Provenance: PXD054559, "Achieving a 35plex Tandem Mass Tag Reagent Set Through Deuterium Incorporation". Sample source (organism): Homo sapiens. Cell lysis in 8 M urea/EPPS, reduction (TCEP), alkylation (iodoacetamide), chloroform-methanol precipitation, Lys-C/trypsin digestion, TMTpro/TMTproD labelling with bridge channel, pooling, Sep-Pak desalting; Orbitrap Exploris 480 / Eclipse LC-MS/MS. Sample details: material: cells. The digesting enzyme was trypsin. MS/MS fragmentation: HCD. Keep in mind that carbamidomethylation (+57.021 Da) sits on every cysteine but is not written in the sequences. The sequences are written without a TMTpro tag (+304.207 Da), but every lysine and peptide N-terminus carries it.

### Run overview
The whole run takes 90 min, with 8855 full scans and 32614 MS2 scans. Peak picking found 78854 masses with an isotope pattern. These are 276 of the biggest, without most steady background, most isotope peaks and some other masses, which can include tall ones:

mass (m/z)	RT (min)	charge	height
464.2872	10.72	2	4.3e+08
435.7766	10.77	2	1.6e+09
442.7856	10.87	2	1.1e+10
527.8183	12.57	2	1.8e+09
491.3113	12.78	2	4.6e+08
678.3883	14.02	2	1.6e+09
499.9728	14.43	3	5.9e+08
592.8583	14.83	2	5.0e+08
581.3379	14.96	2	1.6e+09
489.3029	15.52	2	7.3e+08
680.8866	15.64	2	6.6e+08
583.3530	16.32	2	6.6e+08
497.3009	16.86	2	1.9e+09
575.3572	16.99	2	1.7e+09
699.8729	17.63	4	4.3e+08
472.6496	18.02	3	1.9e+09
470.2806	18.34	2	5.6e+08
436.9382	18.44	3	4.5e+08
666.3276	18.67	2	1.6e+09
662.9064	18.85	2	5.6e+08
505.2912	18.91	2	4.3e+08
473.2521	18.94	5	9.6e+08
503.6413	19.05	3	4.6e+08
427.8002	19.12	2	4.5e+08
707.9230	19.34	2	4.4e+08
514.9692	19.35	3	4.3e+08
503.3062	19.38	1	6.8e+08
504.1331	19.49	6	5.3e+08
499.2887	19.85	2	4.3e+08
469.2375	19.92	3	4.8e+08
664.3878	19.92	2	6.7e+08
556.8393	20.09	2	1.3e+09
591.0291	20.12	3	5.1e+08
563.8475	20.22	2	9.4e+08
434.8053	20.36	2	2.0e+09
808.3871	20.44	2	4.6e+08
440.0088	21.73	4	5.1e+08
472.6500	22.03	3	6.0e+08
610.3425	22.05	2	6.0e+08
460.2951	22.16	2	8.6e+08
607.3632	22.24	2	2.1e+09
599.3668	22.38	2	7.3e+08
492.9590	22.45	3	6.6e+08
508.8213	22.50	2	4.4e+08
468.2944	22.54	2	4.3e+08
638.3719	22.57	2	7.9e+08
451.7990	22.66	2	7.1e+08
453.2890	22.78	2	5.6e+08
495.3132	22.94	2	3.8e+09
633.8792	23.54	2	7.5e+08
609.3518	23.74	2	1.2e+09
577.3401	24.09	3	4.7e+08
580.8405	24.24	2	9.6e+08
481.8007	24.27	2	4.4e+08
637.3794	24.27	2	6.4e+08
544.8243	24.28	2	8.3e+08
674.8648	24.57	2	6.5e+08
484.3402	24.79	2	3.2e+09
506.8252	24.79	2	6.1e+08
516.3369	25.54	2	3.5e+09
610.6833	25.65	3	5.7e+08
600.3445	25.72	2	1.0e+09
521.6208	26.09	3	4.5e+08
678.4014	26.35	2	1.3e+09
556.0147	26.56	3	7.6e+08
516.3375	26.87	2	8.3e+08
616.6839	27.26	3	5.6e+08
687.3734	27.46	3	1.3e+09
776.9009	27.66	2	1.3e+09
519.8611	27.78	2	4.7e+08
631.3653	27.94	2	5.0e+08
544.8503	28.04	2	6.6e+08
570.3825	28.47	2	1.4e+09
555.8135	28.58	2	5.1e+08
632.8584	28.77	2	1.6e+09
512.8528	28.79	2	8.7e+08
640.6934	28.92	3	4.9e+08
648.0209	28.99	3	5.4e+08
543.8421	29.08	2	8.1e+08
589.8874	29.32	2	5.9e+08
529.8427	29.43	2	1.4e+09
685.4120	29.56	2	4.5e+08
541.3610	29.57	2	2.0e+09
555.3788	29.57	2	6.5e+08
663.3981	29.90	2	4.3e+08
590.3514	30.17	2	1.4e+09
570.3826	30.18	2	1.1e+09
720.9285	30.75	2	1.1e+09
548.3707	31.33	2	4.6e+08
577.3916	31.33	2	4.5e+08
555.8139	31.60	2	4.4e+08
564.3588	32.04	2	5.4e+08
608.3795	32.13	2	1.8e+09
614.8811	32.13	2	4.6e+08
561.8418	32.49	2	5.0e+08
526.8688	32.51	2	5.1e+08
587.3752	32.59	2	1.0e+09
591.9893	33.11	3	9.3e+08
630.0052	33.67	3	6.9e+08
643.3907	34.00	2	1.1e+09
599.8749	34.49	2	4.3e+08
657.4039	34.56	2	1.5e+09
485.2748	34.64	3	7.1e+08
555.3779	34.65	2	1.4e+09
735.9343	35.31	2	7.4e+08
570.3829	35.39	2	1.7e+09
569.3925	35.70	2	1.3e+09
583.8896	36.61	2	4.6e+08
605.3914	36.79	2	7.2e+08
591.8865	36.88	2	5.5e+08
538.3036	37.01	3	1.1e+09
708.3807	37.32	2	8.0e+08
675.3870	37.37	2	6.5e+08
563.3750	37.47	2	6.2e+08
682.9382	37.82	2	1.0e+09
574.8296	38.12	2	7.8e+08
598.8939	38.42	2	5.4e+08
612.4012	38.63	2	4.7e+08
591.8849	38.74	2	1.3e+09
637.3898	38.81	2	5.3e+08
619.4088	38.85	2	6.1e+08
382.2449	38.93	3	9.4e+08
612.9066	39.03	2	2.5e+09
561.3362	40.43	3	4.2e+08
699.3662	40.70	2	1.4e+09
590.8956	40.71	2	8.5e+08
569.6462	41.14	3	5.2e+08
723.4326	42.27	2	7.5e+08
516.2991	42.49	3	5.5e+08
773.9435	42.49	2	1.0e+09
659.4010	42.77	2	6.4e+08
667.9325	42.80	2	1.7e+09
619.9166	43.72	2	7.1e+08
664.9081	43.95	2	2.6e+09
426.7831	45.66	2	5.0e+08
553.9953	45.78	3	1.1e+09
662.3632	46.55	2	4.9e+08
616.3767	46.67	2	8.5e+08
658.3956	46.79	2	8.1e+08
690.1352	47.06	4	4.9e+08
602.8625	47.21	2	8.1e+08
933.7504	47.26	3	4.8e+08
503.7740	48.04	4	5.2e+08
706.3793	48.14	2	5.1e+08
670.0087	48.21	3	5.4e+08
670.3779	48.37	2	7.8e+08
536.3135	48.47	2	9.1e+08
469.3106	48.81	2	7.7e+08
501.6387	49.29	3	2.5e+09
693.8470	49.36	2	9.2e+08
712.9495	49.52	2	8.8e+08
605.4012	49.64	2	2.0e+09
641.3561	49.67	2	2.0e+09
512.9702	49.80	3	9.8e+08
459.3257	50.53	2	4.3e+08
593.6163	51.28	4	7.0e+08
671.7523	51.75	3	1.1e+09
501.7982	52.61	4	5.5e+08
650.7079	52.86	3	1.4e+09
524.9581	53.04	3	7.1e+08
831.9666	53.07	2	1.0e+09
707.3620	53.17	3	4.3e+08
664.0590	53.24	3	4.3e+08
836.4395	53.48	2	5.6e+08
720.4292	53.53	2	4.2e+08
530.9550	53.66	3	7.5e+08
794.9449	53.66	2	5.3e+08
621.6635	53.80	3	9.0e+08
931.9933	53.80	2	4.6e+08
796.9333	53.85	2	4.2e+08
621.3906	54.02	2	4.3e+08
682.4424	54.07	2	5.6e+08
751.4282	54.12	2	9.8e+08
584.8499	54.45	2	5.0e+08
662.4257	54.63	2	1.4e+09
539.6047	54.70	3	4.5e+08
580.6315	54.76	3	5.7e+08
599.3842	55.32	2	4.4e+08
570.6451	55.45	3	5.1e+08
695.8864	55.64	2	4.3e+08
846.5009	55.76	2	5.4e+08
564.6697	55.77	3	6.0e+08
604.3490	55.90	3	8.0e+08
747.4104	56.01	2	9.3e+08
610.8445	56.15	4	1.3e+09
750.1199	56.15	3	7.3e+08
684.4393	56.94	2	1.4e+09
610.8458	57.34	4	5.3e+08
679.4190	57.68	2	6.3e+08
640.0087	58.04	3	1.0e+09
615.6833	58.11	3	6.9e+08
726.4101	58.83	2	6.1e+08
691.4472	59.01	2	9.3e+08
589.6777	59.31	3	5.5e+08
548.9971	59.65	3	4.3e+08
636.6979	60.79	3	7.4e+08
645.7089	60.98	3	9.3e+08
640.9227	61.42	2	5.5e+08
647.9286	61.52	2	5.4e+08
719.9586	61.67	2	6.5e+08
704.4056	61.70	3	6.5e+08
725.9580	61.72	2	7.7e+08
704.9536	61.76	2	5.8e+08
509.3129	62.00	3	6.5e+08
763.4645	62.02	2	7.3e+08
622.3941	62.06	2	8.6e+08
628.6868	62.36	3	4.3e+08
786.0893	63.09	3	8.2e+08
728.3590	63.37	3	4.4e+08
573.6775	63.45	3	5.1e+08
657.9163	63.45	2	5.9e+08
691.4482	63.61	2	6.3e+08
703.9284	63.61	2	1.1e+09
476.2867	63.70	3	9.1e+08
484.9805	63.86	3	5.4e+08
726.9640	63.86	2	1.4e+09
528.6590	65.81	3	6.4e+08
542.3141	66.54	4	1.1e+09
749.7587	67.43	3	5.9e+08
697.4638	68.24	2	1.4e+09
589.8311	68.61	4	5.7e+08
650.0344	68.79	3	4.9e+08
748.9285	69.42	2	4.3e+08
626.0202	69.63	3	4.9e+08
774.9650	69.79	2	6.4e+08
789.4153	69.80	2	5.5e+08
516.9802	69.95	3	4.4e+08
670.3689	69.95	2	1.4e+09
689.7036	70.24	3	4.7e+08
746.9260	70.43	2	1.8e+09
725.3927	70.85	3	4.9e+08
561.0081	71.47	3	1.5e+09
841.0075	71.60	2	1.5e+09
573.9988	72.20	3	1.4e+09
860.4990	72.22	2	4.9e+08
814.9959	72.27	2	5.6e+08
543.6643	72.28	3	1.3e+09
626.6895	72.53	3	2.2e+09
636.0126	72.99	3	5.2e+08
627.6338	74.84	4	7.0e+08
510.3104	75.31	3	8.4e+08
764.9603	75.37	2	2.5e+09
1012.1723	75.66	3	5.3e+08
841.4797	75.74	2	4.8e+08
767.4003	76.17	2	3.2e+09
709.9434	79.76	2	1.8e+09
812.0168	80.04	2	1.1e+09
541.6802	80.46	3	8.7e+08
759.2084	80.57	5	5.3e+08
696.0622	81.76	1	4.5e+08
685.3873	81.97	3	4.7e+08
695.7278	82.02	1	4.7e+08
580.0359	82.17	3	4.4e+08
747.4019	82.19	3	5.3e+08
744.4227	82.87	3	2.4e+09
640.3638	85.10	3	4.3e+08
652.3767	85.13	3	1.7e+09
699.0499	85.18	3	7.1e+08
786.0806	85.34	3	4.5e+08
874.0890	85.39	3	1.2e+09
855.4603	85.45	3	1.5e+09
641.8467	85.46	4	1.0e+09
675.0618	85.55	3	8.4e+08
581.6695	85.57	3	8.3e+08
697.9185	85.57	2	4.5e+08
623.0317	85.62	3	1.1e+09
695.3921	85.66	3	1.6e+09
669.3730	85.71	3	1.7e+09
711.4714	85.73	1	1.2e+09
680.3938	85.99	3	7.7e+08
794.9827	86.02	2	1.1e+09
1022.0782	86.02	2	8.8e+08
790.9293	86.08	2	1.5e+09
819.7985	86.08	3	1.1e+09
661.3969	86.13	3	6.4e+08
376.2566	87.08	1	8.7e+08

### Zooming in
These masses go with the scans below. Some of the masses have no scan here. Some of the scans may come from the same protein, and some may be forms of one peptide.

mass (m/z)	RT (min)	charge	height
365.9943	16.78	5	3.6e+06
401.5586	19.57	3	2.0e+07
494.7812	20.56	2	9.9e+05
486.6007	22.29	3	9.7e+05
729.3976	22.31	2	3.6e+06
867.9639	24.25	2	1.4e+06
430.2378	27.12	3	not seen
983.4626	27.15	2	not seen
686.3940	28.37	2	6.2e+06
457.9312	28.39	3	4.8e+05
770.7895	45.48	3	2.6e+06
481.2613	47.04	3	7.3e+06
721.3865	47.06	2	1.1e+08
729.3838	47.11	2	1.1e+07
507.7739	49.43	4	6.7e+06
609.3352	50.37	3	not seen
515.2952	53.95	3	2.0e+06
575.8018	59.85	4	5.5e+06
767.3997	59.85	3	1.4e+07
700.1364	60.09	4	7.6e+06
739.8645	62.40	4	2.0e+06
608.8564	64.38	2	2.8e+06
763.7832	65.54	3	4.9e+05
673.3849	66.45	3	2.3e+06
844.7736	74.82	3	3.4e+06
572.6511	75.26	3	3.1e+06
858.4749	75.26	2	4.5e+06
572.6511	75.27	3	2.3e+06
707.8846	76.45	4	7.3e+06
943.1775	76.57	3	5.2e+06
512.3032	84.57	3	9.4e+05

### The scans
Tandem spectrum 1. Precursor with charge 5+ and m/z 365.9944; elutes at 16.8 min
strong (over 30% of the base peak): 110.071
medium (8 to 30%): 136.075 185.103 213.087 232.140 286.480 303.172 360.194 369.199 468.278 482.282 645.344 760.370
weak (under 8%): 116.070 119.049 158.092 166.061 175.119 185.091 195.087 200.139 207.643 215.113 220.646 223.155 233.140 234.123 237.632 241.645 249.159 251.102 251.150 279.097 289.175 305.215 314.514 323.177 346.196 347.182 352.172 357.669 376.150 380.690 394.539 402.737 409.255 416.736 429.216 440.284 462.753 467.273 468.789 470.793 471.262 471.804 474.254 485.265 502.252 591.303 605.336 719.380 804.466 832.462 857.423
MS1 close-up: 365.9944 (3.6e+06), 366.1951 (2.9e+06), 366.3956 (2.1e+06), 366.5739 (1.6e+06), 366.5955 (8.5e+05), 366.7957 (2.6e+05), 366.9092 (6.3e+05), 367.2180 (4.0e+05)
Assignments: 175.12 = y1+, 232.14 = y2+, 369.20 = y3+, 185.10 = y3++, 482.28 = y4+, 241.65 = y4++, 645.34 = y5+, 323.18 = y5++, 760.37 = y6+, 380.69 = y6++, 857.42 = y7+, 429.22 = y7++, 286.48 = y7+++, 468.28 = b1+, 605.34 = b2+, 303.17 = b2++, 719.38 = b3+, 360.19 = b3++, 832.46 = b4+, 416.74 = b4++, 485.27 = b5++, 591.30 = b7++, 394.54 = b7+++, 158.09 = y1-NH3+, 215.11 = y2-NH3+, 352.17 = y3-NH3+, 440.28 = a1+, 804.47 = a4+, 185.09 = int. PD-CO, 195.09 = int. HG, 213.09 = int. PD, 223.16 = int. LH-CO, 251.10 = int. DY-CO, 251.15 = int. LH, 279.10 = int. DY, 376.15 = int. PDY, 502.25 = int. HNLH, 110.07 = imm H, 136.08 = imm Y, 305.22 = whole tag
Assignment: YHNLHPDYIHGR
Assignment confidence: 0.99

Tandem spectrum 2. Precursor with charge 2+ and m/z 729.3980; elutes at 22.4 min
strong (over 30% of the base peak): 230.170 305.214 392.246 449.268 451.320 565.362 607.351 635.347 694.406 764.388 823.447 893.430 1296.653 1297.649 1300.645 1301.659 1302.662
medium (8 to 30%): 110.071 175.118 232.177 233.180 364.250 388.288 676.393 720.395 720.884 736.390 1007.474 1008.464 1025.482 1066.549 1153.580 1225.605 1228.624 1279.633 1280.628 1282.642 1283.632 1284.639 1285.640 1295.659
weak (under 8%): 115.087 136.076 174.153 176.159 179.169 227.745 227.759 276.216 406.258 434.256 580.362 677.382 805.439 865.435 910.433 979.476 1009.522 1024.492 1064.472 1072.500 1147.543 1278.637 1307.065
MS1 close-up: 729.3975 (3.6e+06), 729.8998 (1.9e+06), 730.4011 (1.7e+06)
Assignments: 451.32 = y1+, 565.36 = y2+, 694.41 = y3+, 823.45 = y4+, 1009.52 = y5+, 1066.55 = y6+, 392.25 = b1+, 449.27 = b2+, 635.35 = b3+, 764.39 = b4+, 893.43 = b5+, 1007.47 = b6+, 676.39 = y3-H2O+, 677.38 = y3-NH3+, 805.44 = y4-H2O+, 364.25 = a1+, 607.35 = a3+, 736.39 = a4+, 865.44 = a5+, 979.48 = a6+, 720.40 = p-H2O++, 720.88 = p-NH3++, 305.21 = whole tag
Assignment: SGWEENK
Assignment confidence: 0.99

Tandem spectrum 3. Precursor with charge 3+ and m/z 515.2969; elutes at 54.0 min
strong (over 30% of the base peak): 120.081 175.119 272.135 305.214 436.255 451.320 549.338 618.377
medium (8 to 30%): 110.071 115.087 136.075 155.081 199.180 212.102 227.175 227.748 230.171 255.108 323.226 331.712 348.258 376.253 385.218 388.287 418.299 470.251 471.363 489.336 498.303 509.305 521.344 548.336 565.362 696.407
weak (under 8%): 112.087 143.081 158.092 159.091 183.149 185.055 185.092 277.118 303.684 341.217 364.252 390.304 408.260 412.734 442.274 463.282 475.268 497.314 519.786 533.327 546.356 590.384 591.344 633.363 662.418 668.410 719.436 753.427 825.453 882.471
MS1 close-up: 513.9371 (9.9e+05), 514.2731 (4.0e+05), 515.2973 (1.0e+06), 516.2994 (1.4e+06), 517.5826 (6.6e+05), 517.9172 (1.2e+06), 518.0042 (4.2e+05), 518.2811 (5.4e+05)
Assignments: 451.32 = y1+, 565.36 = y2+, 662.42 = y3+, 331.71 = y3++, 719.44 = y4+, 436.26 = b1+, 549.34 = b2+, 696.41 = b3+, 825.45 = b4+, 882.47 = b5+, 548.34 = y2-NH3+, 408.26 = a1+, 521.34 = a2+, 668.41 = a3+, 120.08 = imm F, 305.21 = whole tag
Assignment: MIFEGPNK
Assignment confidence: 0.99

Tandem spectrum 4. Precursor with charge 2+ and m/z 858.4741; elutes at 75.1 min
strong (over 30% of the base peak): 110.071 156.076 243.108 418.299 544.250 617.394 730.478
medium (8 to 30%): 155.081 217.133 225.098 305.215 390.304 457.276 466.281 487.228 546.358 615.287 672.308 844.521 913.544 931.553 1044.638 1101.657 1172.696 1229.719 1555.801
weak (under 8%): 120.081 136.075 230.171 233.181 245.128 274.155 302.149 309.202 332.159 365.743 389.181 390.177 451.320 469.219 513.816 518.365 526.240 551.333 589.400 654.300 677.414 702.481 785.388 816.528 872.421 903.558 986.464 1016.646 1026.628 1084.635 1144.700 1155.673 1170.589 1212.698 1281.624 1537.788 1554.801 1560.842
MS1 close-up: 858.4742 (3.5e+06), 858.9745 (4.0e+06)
Assignments: 156.08 = y1+, 243.11 = y2+, 390.18 = y3+, 487.23 = y4+, 544.25 = y5+, 615.29 = y6+, 672.31 = y7+, 785.39 = y8+, 872.42 = y9+, 986.46 = y10+, 1170.59 = y12+, 418.30 = b1+, 546.36 = b2+, 617.39 = b3+, 730.48 = b4+, 844.52 = b5+, 931.55 = b6+, 1044.64 = b7+, 1101.66 = b8+, 1172.70 = b9+, 1229.72 = b10+, 225.10 = y2-H2O+, 469.22 = y4-H2O+, 526.24 = y5-H2O+, 654.30 = y7-H2O+, 1281.62 = y13-NH3+, 913.54 = b6-H2O+, 1026.63 = b7-H2O+, 1084.64 = b8-NH3+, 1155.67 = b9-NH3+, 1212.70 = b10-NH3+, 390.30 = a1+, 518.37 = a2+, 589.40 = a3+, 702.48 = a4+, 816.53 = a5+, 903.56 = a6+, 1016.65 = a7+, 1144.70 = a9+, 155.08 = int. GP, 217.13 = int. PF-CO, 245.13 = int. PF, 302.15 = int. GPF, 332.16 = int. PFS, 389.18 = int. GPFS, 110.07 = imm H, 120.08 = imm F, 305.22 = whole tag
Assignment: IQALNSLGAGPFSH
Assignment confidence: 0.99

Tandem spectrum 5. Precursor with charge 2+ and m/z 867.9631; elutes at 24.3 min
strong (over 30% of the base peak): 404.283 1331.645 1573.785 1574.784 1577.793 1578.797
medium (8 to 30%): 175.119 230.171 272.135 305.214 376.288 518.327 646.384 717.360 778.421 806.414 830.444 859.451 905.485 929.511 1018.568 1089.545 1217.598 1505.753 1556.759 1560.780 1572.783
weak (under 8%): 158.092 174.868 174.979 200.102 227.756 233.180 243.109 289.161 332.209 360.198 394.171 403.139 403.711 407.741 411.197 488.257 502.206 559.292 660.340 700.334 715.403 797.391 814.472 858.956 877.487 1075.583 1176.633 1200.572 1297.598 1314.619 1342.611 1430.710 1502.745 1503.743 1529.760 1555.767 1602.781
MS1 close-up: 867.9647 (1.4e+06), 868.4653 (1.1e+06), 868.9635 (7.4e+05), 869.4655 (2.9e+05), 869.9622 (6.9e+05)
Assignments: 175.12 = y1+, 289.16 = y2+, 360.20 = y3+, 488.26 = y4+, 559.29 = y5+, 660.34 = y6+, 717.36 = y7+, 830.44 = y8+, 929.51 = y9+, 1089.55 = y10+, 1217.60 = y11+, 1331.65 = y12+, 404.28 = b1+, 518.33 = b2+, 646.38 = b3+, 806.41 = b4+, 905.49 = b5+, 1018.57 = b6+, 1075.58 = b7+, 1176.63 = b8+, 158.09 = y1-NH3+, 272.14 = y2-NH3+, 700.33 = y7-NH3+, 1200.57 = y11-NH3+, 1314.62 = y12-NH3+, 376.29 = a1+, 778.42 = a4+, 877.49 = a5+, 858.96 = p-H2O++, 859.45 = p-NH3++, 200.10 = int. AQ, 243.11 = int. NQ, 403.14 = int. NQC, 502.21 = int. NQCV, 305.21 = whole tag
Assignment: VNQCVIGTAQANR
Assignment confidence: 0.99

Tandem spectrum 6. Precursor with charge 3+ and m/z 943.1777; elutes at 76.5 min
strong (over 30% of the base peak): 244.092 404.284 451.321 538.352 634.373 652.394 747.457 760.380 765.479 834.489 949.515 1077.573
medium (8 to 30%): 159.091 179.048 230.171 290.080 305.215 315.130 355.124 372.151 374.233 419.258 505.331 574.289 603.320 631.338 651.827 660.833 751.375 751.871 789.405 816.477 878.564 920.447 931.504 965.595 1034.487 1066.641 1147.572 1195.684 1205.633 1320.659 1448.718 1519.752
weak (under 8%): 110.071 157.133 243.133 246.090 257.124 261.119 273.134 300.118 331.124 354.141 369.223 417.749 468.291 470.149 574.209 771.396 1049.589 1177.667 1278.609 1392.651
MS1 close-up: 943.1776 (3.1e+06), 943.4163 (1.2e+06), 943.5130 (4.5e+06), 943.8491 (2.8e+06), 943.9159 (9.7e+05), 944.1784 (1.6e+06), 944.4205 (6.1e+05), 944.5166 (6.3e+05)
Assignments: 451.32 = y1+, 538.35 = y2+, 652.39 = y3+, 765.48 = y4+, 878.56 = y5+, 965.60 = y6+, 1066.64 = y7+, 1195.68 = y8+, 404.28 = b1+, 505.33 = b2+, 634.37 = b3+, 747.46 = b4+, 834.49 = b5+, 949.52 = b6+, 1077.57 = b7+, 1205.63 = b8+, 1320.66 = b9+, 1448.72 = b10+, 1519.75 = b11+, 1177.67 = y8-H2O+, 816.48 = b5-H2O+, 931.50 = b6-H2O+, 243.13 = int. EL, 244.09 = int. DQ, 257.12 = int. QQ, 315.13 = int. DQA, 331.12 = int. SDQ, 372.15 = int. DQQ, 305.22 = whole tag
Assignment: VTELSDQQDQAIETSILNSK
Assignment confidence: 0.99

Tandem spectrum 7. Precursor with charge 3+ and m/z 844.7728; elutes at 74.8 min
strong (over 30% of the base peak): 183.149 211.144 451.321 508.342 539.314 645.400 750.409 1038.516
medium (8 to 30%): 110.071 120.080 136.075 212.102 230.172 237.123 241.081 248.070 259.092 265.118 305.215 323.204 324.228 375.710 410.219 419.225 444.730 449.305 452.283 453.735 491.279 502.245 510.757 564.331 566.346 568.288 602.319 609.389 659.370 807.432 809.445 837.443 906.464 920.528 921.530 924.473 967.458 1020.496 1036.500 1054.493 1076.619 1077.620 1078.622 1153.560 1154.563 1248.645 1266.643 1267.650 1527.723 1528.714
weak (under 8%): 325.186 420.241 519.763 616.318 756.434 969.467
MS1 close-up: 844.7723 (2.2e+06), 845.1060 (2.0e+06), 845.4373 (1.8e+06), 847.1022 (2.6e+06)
Assignments: none
Assignment: unidentified

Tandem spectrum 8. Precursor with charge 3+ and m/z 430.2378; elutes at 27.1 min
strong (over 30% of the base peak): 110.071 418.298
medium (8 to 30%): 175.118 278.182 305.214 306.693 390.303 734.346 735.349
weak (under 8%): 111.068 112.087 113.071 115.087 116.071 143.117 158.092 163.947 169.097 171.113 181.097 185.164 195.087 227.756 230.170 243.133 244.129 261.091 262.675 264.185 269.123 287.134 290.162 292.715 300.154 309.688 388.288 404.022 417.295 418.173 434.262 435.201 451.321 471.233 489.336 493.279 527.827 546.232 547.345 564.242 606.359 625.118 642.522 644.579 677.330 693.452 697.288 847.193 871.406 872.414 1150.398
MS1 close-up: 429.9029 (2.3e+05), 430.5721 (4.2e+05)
Assignments: 175.12 = y1+, 435.20 = y3+, 564.24 = y4+, 677.33 = y5+, 734.35 = y6+, 871.41 = y7+, 418.30 = b1+, 278.18 = b2++, 306.69 = b3++, 493.28 = b6++, 158.09 = y1-NH3+, 287.13 = y2-NH3+, 418.17 = y3-NH3+, 546.23 = y4-H2O+, 390.30 = a1+, 143.12 = int. GL-CO, 171.11 = int. GL, 195.09 = int. HG, 243.13 = int. LE, 261.09 = int. EM, 300.15 = int. GLE, 110.07 = imm H, 112.09 = imm R-NH3, 305.21 = whole tag
Assignment: LHGLEMER
Assignment confidence: 0.99

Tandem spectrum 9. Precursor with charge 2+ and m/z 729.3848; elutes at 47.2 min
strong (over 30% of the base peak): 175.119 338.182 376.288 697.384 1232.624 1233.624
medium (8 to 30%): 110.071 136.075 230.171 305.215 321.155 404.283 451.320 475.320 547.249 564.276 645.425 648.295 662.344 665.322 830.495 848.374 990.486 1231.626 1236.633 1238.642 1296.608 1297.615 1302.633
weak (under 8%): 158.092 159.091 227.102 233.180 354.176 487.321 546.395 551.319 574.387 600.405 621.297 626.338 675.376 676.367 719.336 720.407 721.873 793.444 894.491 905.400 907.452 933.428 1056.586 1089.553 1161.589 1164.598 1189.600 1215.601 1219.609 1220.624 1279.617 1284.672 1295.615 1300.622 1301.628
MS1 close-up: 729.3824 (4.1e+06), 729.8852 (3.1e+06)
Assignments: 175.12 = y1+, 338.18 = y2+, 564.28 = y4+, 665.32 = y5+, 907.45 = y7+, 404.28 = b1+, 551.32 = b2+, 793.44 = b4+, 894.49 = b5+, 158.09 = y1-NH3+, 321.16 = y2-NH3+, 547.25 = y4-NH3+, 648.30 = y5-NH3+, 990.49 = y8-CH4SO+, 487.32 = b2-CH4SO+, 600.41 = b3-CH4SO+, 830.50 = b5-CH4SO+, 1056.59 = b7-CH4SO+, 376.29 = a1+, 697.38 = p-CH4SO++, 136.08 = imm Y, 305.22 = whole tag
Assignment: VM[+15.9949]LETPEYR
Assignment confidence: 0.99

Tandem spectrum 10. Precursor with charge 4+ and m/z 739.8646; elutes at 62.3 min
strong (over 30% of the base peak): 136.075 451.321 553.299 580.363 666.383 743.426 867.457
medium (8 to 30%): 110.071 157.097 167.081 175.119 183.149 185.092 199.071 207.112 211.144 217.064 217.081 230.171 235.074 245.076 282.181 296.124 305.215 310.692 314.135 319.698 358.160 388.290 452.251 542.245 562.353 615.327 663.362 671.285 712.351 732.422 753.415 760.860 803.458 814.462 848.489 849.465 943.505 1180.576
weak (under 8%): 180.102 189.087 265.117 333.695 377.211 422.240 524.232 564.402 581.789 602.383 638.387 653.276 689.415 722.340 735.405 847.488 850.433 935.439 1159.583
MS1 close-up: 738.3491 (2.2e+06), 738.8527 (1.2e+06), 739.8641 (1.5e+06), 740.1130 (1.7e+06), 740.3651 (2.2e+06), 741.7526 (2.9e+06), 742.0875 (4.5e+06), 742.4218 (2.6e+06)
Assignments: 451.32 = y1+, 580.36 = y2+, 743.43 = y3+, 814.46 = y4+, 943.51 = y5+, 1159.58 = y7+, 452.25 = b1+, 553.30 = b2+, 666.38 = b3+, 753.42 = b4+, 867.46 = b5+, 1180.58 = b8+, 562.35 = y2-H2O+, 602.38 = b3-CH4SO+, 689.42 = b4-CH4SO+, 735.41 = b4-H2O+, 803.46 = b5-CH4SO+, 850.43 = b5-NH3+, 638.39 = a3+, 157.10 = int. PS-CO, 167.08 = int. PS-H2O, 185.09 = int. PS, 189.09 = int. SE-CO, 199.07 = int. SE-H2O, 217.06 = int. M[+15.9949]S-H2O, 217.08 = int. SE, 235.07 = int. M[+15.9949]S, 245.08 = int. DE, 296.12 = int. PSE-H2O, 314.14 = int. PSE, 358.16 = int. ELD, 542.25 = int. PSELD, 671.29 = int. PSELDE, 136.08 = imm Y, 305.22 = whole tag
Assignment: M[+15.9949]TLSNPSELDELM[+15.9949]SEEAYEK
Assignment confidence: 0.99

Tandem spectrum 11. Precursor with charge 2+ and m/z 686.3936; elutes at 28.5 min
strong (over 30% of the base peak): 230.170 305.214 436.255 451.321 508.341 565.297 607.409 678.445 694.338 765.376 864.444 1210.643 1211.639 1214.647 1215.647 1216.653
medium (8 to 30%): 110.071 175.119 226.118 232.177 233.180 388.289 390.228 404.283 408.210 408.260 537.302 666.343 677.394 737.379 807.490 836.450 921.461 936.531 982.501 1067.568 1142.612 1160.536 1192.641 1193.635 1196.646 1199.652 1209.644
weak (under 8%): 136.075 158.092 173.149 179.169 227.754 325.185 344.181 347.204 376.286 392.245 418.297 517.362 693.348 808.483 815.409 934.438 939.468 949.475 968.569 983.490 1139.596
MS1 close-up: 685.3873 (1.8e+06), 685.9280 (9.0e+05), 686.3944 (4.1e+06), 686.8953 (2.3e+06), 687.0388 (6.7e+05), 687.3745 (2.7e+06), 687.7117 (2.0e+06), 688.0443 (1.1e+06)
Assignments: 451.32 = y1+, 508.34 = y2+, 607.41 = y3+, 678.45 = y4+, 807.49 = y5+, 936.53 = y6+, 436.26 = b1+, 565.30 = b2+, 694.34 = b3+, 765.38 = b4+, 864.44 = b5+, 921.46 = b6+, 408.26 = a1+, 537.30 = a2+, 666.34 = a3+, 737.38 = a4+, 836.45 = a5+, 677.39 = p-H2O++, 305.21 = whole tag
Assignment: MEEAVGK
Assignment confidence: 0.99

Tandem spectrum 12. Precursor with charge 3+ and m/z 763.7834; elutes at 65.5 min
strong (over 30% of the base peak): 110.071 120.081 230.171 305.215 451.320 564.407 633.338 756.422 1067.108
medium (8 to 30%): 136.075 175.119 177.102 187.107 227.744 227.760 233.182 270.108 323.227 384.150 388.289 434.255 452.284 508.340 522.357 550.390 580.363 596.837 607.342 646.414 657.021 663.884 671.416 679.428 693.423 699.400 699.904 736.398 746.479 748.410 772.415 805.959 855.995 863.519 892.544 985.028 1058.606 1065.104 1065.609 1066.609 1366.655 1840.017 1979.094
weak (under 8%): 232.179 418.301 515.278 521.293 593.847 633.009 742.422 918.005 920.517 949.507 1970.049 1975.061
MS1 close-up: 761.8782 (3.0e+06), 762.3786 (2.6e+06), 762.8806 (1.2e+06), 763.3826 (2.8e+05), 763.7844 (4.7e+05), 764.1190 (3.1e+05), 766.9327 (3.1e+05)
Assignments: 451.32 = y1+, 580.36 = y2+, 679.43 = y3+, 892.54 = y5+, 607.34 = b7++, 663.88 = b8++, 699.40 = b9++, 756.42 = b10++, 805.96 = b11++, 671.42 = b3-NH3+, 305.22 = whole tag, 699.90 = b9++ M+1
Assignment: NLRPNWQLANVVEK
Assignment confidence: 0.98

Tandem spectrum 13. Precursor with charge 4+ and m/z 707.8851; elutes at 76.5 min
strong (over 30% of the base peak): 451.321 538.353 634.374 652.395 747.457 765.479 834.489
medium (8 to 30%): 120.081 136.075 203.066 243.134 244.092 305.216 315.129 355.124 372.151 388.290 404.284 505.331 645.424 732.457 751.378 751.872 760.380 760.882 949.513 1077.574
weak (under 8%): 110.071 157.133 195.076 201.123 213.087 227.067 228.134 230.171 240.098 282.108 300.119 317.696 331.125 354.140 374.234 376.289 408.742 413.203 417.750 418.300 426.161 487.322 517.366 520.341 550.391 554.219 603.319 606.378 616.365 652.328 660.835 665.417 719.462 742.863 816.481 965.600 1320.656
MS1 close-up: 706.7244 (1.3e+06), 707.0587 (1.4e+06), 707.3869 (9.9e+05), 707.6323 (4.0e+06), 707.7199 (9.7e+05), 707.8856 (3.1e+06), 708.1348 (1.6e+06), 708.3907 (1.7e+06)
Assignments: 451.32 = y1+, 538.35 = y2+, 652.40 = y3+, 765.48 = y4+, 965.60 = y6+, 404.28 = b1+, 505.33 = b2+, 634.37 = b3+, 747.46 = b4+, 834.49 = b5+, 949.51 = b6+, 1077.57 = b7+, 1320.66 = b9+, 520.34 = y2-H2O+, 317.70 = y3-H2O++, 374.23 = y4-H2O++, 487.32 = b2-H2O+, 616.37 = b3-H2O+, 816.48 = b5-H2O+, 376.29 = a1+, 606.38 = a3+, 719.46 = a4+, 201.12 = int. LS, 203.07 = int. SD, 228.13 = int. LN, 243.13 = int. EL, 244.09 = int. DQ, 315.13 = int. DQA, 331.13 = int. SDQ, 372.15 = int. DQQ, 305.22 = whole tag
Assignment: VTELSDQQDQAIETSILNSK as its M+1 isotope
Assignment confidence: 0.99

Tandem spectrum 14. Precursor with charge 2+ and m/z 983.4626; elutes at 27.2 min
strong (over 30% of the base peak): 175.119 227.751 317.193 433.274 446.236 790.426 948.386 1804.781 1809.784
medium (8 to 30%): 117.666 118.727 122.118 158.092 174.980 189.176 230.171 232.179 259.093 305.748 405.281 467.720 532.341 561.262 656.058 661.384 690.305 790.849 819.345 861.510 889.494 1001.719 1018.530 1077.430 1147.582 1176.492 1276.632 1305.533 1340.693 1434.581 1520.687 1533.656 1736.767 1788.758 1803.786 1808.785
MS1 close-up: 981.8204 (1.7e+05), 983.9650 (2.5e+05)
Assignments: 175.12 = y1+, 317.19 = y3+, 446.24 = y4+, 561.26 = y5+, 690.31 = y6+, 819.35 = y7+, 948.39 = y8+, 1077.43 = y9+, 1176.49 = y10+, 1305.53 = y11+, 1434.58 = y12+, 1533.66 = y13+, 433.27 = b1+, 532.34 = b2+, 661.38 = b3+, 790.43 = b4+, 889.49 = b5+, 1018.53 = b6+, 1147.58 = b7+, 1276.63 = b8+, 1520.69 = b10+, 158.09 = y1-NH3+, 405.28 = a1+, 259.09 = int. EE
Assignment: QVEEVEEEEDEAAR
Assignment confidence: 0.99

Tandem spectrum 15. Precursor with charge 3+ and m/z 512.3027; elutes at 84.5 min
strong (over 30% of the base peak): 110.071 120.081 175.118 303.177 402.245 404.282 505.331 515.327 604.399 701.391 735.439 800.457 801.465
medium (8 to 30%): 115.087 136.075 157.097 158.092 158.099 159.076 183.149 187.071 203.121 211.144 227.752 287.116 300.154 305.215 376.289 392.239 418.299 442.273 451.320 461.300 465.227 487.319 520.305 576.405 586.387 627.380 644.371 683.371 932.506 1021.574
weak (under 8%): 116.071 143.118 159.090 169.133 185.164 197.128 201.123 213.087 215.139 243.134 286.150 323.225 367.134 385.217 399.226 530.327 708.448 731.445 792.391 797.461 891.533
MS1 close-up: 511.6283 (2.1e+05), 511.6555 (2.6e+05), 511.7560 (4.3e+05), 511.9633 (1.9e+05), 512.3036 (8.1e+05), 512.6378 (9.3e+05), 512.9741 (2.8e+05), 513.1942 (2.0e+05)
Assignments: 175.12 = y1+, 303.18 = y3+, 402.25 = y4+, 515.33 = y5+, 644.37 = y6+, 701.39 = y7+, 800.46 = y8+, 404.28 = b1+, 505.33 = b2+, 604.40 = b3+, 735.44 = b4+, 891.53 = b6+, 158.09 = y1-NH3+, 286.15 = y3-NH3+, 385.22 = y4-NH3+, 487.32 = b2-H2O+, 586.39 = b3-H2O+, 376.29 = a1+, 576.41 = a3+, 157.10 = int. VG, 159.08 = int. GE-CO, 187.07 = int. GE, 201.12 = int. TV, 215.14 = int. EL-CO, 243.13 = int. EL, 300.15 = int. GEL, 399.23 = int. VGEL, 305.22 = whole tag
Assignment: VTVMVGELVGAR
Assignment confidence: 0.99

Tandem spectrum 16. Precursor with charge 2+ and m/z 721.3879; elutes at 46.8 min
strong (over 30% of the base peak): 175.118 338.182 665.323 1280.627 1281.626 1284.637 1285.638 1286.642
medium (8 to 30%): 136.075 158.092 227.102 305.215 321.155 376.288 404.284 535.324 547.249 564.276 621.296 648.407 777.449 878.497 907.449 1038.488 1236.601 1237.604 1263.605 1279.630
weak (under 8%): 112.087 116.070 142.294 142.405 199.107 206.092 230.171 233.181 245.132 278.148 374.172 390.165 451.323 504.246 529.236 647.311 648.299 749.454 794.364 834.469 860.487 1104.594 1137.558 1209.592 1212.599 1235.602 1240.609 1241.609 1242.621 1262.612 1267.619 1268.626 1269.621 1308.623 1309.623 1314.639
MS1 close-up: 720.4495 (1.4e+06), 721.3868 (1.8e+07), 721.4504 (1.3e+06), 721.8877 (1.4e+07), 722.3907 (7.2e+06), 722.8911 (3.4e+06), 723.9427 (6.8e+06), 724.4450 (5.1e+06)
Compared with scan 9, the neutral mass is about 15.99 Da lighter. Shared peaks include scan 9's b1+, y1+, y2+, y4+, y5+ and y7+. Moved by the same mass: that scan's b2+ to 535.32, b4+ to 777.45, b5+ to 878.50.
Assignments: 175.12 = y1+, 338.18 = y2+, 564.28 = y4+, 665.32 = y5+, 794.36 = y6+, 907.45 = y7+, 1038.49 = y8+, 404.28 = b1+, 535.32 = b2+, 648.41 = b3+, 777.45 = b4+, 878.50 = b5+, 1104.59 = b7+, 158.09 = y1-NH3+, 321.16 = y2-NH3+, 547.25 = y4-NH3+, 647.31 = y5-H2O+, 648.30 = y5-NH3+, 860.49 = b5-H2O+, 376.29 = a1+, 749.45 = a4+, 199.11 = int. TP, 227.10 = int. PE, 245.13 = int. ML, 374.17 = int. MLE, 390.17 = int. PEY, 112.09 = imm R-NH3, 136.08 = imm Y, 305.22 = whole tag
Assignment: VMLETPEYR
Assignment confidence: 0.99

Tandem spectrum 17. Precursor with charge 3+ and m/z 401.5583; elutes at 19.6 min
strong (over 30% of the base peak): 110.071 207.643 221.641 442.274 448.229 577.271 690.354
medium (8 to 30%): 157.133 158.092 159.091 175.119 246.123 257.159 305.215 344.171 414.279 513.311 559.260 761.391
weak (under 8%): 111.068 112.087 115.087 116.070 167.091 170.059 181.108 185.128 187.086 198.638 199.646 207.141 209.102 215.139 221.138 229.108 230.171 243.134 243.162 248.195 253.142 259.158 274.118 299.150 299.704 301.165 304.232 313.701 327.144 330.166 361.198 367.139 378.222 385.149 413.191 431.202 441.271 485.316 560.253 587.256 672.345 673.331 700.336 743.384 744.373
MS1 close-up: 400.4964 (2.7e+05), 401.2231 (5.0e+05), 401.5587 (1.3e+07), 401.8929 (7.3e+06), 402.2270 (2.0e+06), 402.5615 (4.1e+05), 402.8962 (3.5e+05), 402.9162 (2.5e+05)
Assignments: 175.12 = y1+, 361.20 = y2+, 448.23 = y3+, 577.27 = y4+, 690.35 = y5+, 761.39 = y6+, 442.27 = b1+, 221.64 = b1++, 513.31 = b2+, 257.16 = b2++, 313.70 = b3++, 378.22 = b4++, 158.09 = y1-NH3+, 344.17 = y2-NH3+, 431.20 = y3-NH3+, 559.26 = y4-H2O+, 560.25 = y4-NH3+, 672.35 = y5-H2O+, 673.33 = y5-NH3+, 743.38 = y6-H2O+, 744.37 = y6-NH3+, 414.28 = a1+, 485.32 = a2+, 157.13 = int. AL-CO, 185.13 = int. AL, 215.14 = int. LE-CO, 243.13 = int. LE, 246.12 = int. SW-CO, 274.12 = int. SW, 330.17 = int. LES, 110.07 = imm H, 112.09 = imm R-NH3, 159.09 = imm W, 305.22 = whole tag
Assignment: HALESWR
Assignment confidence: 0.99

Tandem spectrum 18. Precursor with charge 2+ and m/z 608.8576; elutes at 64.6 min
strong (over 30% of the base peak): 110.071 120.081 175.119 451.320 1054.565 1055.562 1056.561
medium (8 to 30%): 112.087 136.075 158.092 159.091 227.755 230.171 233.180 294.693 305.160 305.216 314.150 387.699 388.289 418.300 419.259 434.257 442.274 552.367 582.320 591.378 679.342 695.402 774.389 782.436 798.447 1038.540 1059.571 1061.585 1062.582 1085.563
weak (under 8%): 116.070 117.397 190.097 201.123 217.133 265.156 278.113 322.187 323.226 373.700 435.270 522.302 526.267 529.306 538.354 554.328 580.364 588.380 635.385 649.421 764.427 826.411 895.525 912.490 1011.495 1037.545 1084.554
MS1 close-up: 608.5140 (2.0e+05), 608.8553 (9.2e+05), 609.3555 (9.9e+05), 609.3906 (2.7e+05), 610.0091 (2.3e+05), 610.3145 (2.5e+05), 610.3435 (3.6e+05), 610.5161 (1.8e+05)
Assignments: 175.12 = y1+, 322.19 = y2+, 435.27 = y3+, 522.30 = y4+, 635.39 = y5+, 798.45 = y6+, 419.26 = b1+, 582.32 = b2+, 695.40 = b3+, 782.44 = b4+, 895.53 = b5+, 158.09 = y1-NH3+, 305.16 = y2-NH3+, 764.43 = b4-H2O+, 554.33 = a2+, 112.09 = imm R-NH3, 120.08 = imm F, 136.08 = imm Y, 305.22 = whole tag
Assignment: NYLSIFR
Assignment confidence: 0.90

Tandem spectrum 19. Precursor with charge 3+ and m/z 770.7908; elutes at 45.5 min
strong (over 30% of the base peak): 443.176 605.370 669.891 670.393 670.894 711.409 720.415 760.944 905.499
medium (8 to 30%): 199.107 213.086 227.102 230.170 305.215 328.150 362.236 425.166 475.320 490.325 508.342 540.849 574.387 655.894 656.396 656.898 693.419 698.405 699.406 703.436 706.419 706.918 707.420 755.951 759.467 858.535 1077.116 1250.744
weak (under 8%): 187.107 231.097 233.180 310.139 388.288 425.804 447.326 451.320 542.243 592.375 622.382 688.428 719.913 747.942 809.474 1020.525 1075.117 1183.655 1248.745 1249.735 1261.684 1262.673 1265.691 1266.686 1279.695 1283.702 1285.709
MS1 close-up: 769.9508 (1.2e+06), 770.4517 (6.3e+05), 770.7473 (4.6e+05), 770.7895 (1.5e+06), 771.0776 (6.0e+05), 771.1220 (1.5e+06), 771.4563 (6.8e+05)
Assignments: 451.32 = y1+, 508.34 = y2+, 622.38 = y3+, 693.42 = y4+, 905.50 = y6+, 1020.53 = y7+, 362.24 = b1+, 475.32 = b2+, 574.39 = b3+, 688.43 = b4+, 759.47 = b5+, 858.54 = b6+, 703.44 = b8++, 809.47 = b10++, 447.33 = a2+, 305.22 = whole tag
Assignment: GIVNAVKDPDANGK
Assignment confidence: 0.99

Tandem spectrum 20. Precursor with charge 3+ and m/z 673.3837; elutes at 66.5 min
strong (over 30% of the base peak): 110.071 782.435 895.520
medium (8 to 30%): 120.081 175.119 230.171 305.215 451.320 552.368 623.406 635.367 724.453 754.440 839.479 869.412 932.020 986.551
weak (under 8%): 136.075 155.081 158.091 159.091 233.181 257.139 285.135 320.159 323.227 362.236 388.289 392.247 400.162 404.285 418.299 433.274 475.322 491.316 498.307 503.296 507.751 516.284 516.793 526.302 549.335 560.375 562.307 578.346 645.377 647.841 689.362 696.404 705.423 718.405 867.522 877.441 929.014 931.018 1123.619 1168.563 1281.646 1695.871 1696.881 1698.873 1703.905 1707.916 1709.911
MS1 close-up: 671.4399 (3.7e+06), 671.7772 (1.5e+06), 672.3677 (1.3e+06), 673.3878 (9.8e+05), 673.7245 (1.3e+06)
Assignments: 451.32 = y1+, 552.37 = y2+, 623.41 = y3+, 724.45 = y4+, 839.48 = y5+, 986.55 = y6+, 562.31 = y7++, 392.25 = b1+, 491.32 = b2+, 578.35 = b3+, 635.37 = b4+, 782.44 = b5+, 895.52 = b6+, 516.79 = b7++, 647.84 = b9++, 689.36 = b10-H2O++, 754.44 = a5+, 867.52 = a6+, 257.14 = int. HF-CO, 285.14 = int. HF, 400.16 = int. HFD, 110.07 = imm H, 120.08 = imm F, 305.22 = whole tag
Assignment: SVSGFLHFDTATK
Assignment confidence: 0.90

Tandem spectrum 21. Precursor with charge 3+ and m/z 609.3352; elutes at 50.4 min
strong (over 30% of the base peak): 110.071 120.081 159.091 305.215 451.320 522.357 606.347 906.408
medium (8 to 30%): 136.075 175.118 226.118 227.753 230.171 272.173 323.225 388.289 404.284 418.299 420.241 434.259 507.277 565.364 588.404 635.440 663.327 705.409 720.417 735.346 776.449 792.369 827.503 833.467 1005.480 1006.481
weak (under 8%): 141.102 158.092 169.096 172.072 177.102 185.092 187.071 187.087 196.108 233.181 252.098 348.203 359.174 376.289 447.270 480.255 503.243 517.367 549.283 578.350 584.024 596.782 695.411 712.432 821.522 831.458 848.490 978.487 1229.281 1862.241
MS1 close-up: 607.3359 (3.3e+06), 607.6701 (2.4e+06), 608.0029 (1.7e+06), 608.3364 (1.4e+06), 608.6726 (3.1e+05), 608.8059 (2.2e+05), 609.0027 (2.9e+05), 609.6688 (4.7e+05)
Assignments: 451.32 = y1+, 522.36 = y2+, 635.44 = y3+, 821.52 = y4+, 434.26 = b1+, 549.28 = b2+, 735.35 = b4+, 792.37 = b5+, 906.41 = b6+, 1005.48 = b7+, 159.09 = imm W, 305.22 = whole tag, 1006.48 = b7+ M+1
Assignment: EDGEGNVWIAK
Assignment confidence: 0.99

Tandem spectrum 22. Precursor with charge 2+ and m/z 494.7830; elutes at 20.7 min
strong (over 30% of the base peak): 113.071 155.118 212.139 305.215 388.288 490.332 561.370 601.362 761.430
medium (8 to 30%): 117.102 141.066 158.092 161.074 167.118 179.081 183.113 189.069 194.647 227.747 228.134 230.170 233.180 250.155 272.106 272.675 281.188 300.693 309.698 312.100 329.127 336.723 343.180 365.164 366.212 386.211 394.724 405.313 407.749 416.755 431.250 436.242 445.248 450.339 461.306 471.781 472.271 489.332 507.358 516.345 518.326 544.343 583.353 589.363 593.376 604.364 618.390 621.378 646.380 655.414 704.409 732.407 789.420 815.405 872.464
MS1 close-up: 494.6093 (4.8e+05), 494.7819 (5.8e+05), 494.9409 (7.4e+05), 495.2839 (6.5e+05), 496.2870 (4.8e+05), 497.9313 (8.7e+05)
Assignments: none
Assignment: unassigned

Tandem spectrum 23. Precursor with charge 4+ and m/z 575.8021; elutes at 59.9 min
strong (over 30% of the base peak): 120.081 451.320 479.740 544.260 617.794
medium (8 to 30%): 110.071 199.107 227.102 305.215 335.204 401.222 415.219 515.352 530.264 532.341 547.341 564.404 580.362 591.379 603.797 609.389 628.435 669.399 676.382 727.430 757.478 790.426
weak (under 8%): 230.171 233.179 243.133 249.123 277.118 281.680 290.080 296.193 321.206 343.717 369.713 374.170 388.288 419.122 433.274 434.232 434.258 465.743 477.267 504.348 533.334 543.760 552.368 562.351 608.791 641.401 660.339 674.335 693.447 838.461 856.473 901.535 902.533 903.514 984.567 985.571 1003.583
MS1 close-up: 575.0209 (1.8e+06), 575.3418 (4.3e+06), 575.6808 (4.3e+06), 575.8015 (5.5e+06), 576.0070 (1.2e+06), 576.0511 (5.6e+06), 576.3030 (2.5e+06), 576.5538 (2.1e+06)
Assignments: 451.32 = y1+, 580.36 = y2+, 727.43 = y3+, 856.47 = y4+, 477.27 = y5++, 433.27 = b1+, 532.34 = b2+, 669.40 = b3+, 335.20 = b3++, 415.22 = b4++, 479.74 = b5++, 544.26 = b6++, 617.79 = b7++, 674.34 = b8++, 562.35 = y2-H2O+, 281.68 = y2-H2O++, 838.46 = y4-H2O+, 608.79 = b7-H2O++, 504.35 = a2+, 641.40 = a3+, 199.11 = int. PE-CO, 227.10 = int. PE, 249.12 = int. EF-CO, 277.12 = int. EF, 290.08 = int. CE, 374.17 = int. PEF, 419.12 = int. CEE, 110.07 = imm H, 120.08 = imm F, 305.22 = whole tag
Assignment: QVHCEEFIPEFEK
Assignment confidence: 0.99

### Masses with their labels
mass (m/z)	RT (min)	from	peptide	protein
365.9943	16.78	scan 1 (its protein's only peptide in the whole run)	YHNLHPDYIHGR	ERCC1 (rests on one peptide)
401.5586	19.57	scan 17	HALESWR	NUP205
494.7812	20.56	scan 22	not assigned	-
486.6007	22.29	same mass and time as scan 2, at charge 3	SGWEENK	PCF11
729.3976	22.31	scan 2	SGWEENK	PCF11
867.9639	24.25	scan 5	VNQCVIGTAQANR	KIFC1
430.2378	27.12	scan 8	LHGLEMER	KIFC1
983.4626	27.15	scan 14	QVEEVEEEEDEAAR	TTLL12
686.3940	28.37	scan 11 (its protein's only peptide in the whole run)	MEEAVGK	ARK2N (rests on one peptide)
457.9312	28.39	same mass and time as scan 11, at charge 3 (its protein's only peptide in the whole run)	MEEAVGK	ARK2N (rests on one peptide)
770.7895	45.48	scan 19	GIVNAVKDPDANGK	NDUFA9
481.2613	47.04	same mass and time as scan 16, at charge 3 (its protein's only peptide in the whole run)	VMLETPEYR	CYRIB (or a close relative) (rests on one peptide)
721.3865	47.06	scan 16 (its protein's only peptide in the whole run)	VMLETPEYR	CYRIB (or a close relative) (rests on one peptide)
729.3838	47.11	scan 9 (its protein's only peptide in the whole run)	VM[+15.9949]LETPEYR	CYRIB (or a close relative) (rests on one peptide)
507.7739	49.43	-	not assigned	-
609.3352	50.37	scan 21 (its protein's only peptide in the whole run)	EDGEGNVWIAK	TTL (rests on one peptide)
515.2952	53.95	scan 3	MIFEGPNK	PCF11
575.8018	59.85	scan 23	QVHCEEFIPEFEK	TTLL12
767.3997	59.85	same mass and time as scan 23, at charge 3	QVHCEEFIPEFEK	TTLL12
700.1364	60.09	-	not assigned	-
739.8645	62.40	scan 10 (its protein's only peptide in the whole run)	M[+15.9949]TLSNPSELDELM[+15.9949]SEEAYEK	GCSH (rests on one peptide)
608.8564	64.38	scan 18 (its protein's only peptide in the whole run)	NYLSIFR	CAPN1 (rests on one peptide)
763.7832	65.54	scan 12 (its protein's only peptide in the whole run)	NLRPNWQLANVVEK	TRIM68 (rests on one peptide)
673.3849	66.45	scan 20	SVSGFLHFDTATK	NUP205
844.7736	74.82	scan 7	not assigned	-
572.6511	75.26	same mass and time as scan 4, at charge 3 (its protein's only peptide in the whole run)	IQALNSLGAGPFSH	FNDC3A (rests on one peptide)
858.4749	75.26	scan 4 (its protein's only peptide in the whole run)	IQALNSLGAGPFSH	FNDC3A (rests on one peptide)
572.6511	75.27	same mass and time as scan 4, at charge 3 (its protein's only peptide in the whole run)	IQALNSLGAGPFSH	FNDC3A (rests on one peptide)
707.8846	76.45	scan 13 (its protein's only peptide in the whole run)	VTELSDQQDQAIETSILNSK as its M+1 isotope	AGGF1 (rests on one peptide)
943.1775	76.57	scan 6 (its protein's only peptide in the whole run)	VTELSDQQDQAIETSILNSK	AGGF1 (rests on one peptide)
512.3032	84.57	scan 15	VTVMVGELVGAR	NOP58

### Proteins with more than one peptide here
- Scans 2 and 3: 2 peptides of Pre-mRNA cleavage complex 2 protein Pcf11 (PCF11, O94913). These scans cover residues 599-605 and 768-775 of its 1555 residues.
- Scans 5 and 8: 2 peptides of Kinesin-like protein KIFC1 (KIFC1, Q9BW19). These scans cover residues 290-297 and 660-672 of its 673 residues.
- Scans 14 and 23: 2 peptides of Tubulin--tyrosine ligase-like protein 12 (TTLL12, Q14166). These scans cover residues 71-84 and 525-537 of its 644 residues.
- Scans 17 and 20: 2 peptides of Nuclear pore complex protein Nup205 (NUP205, Q92621). These scans cover residues 1165-1177 and 1281-1287 of its 2012 residues.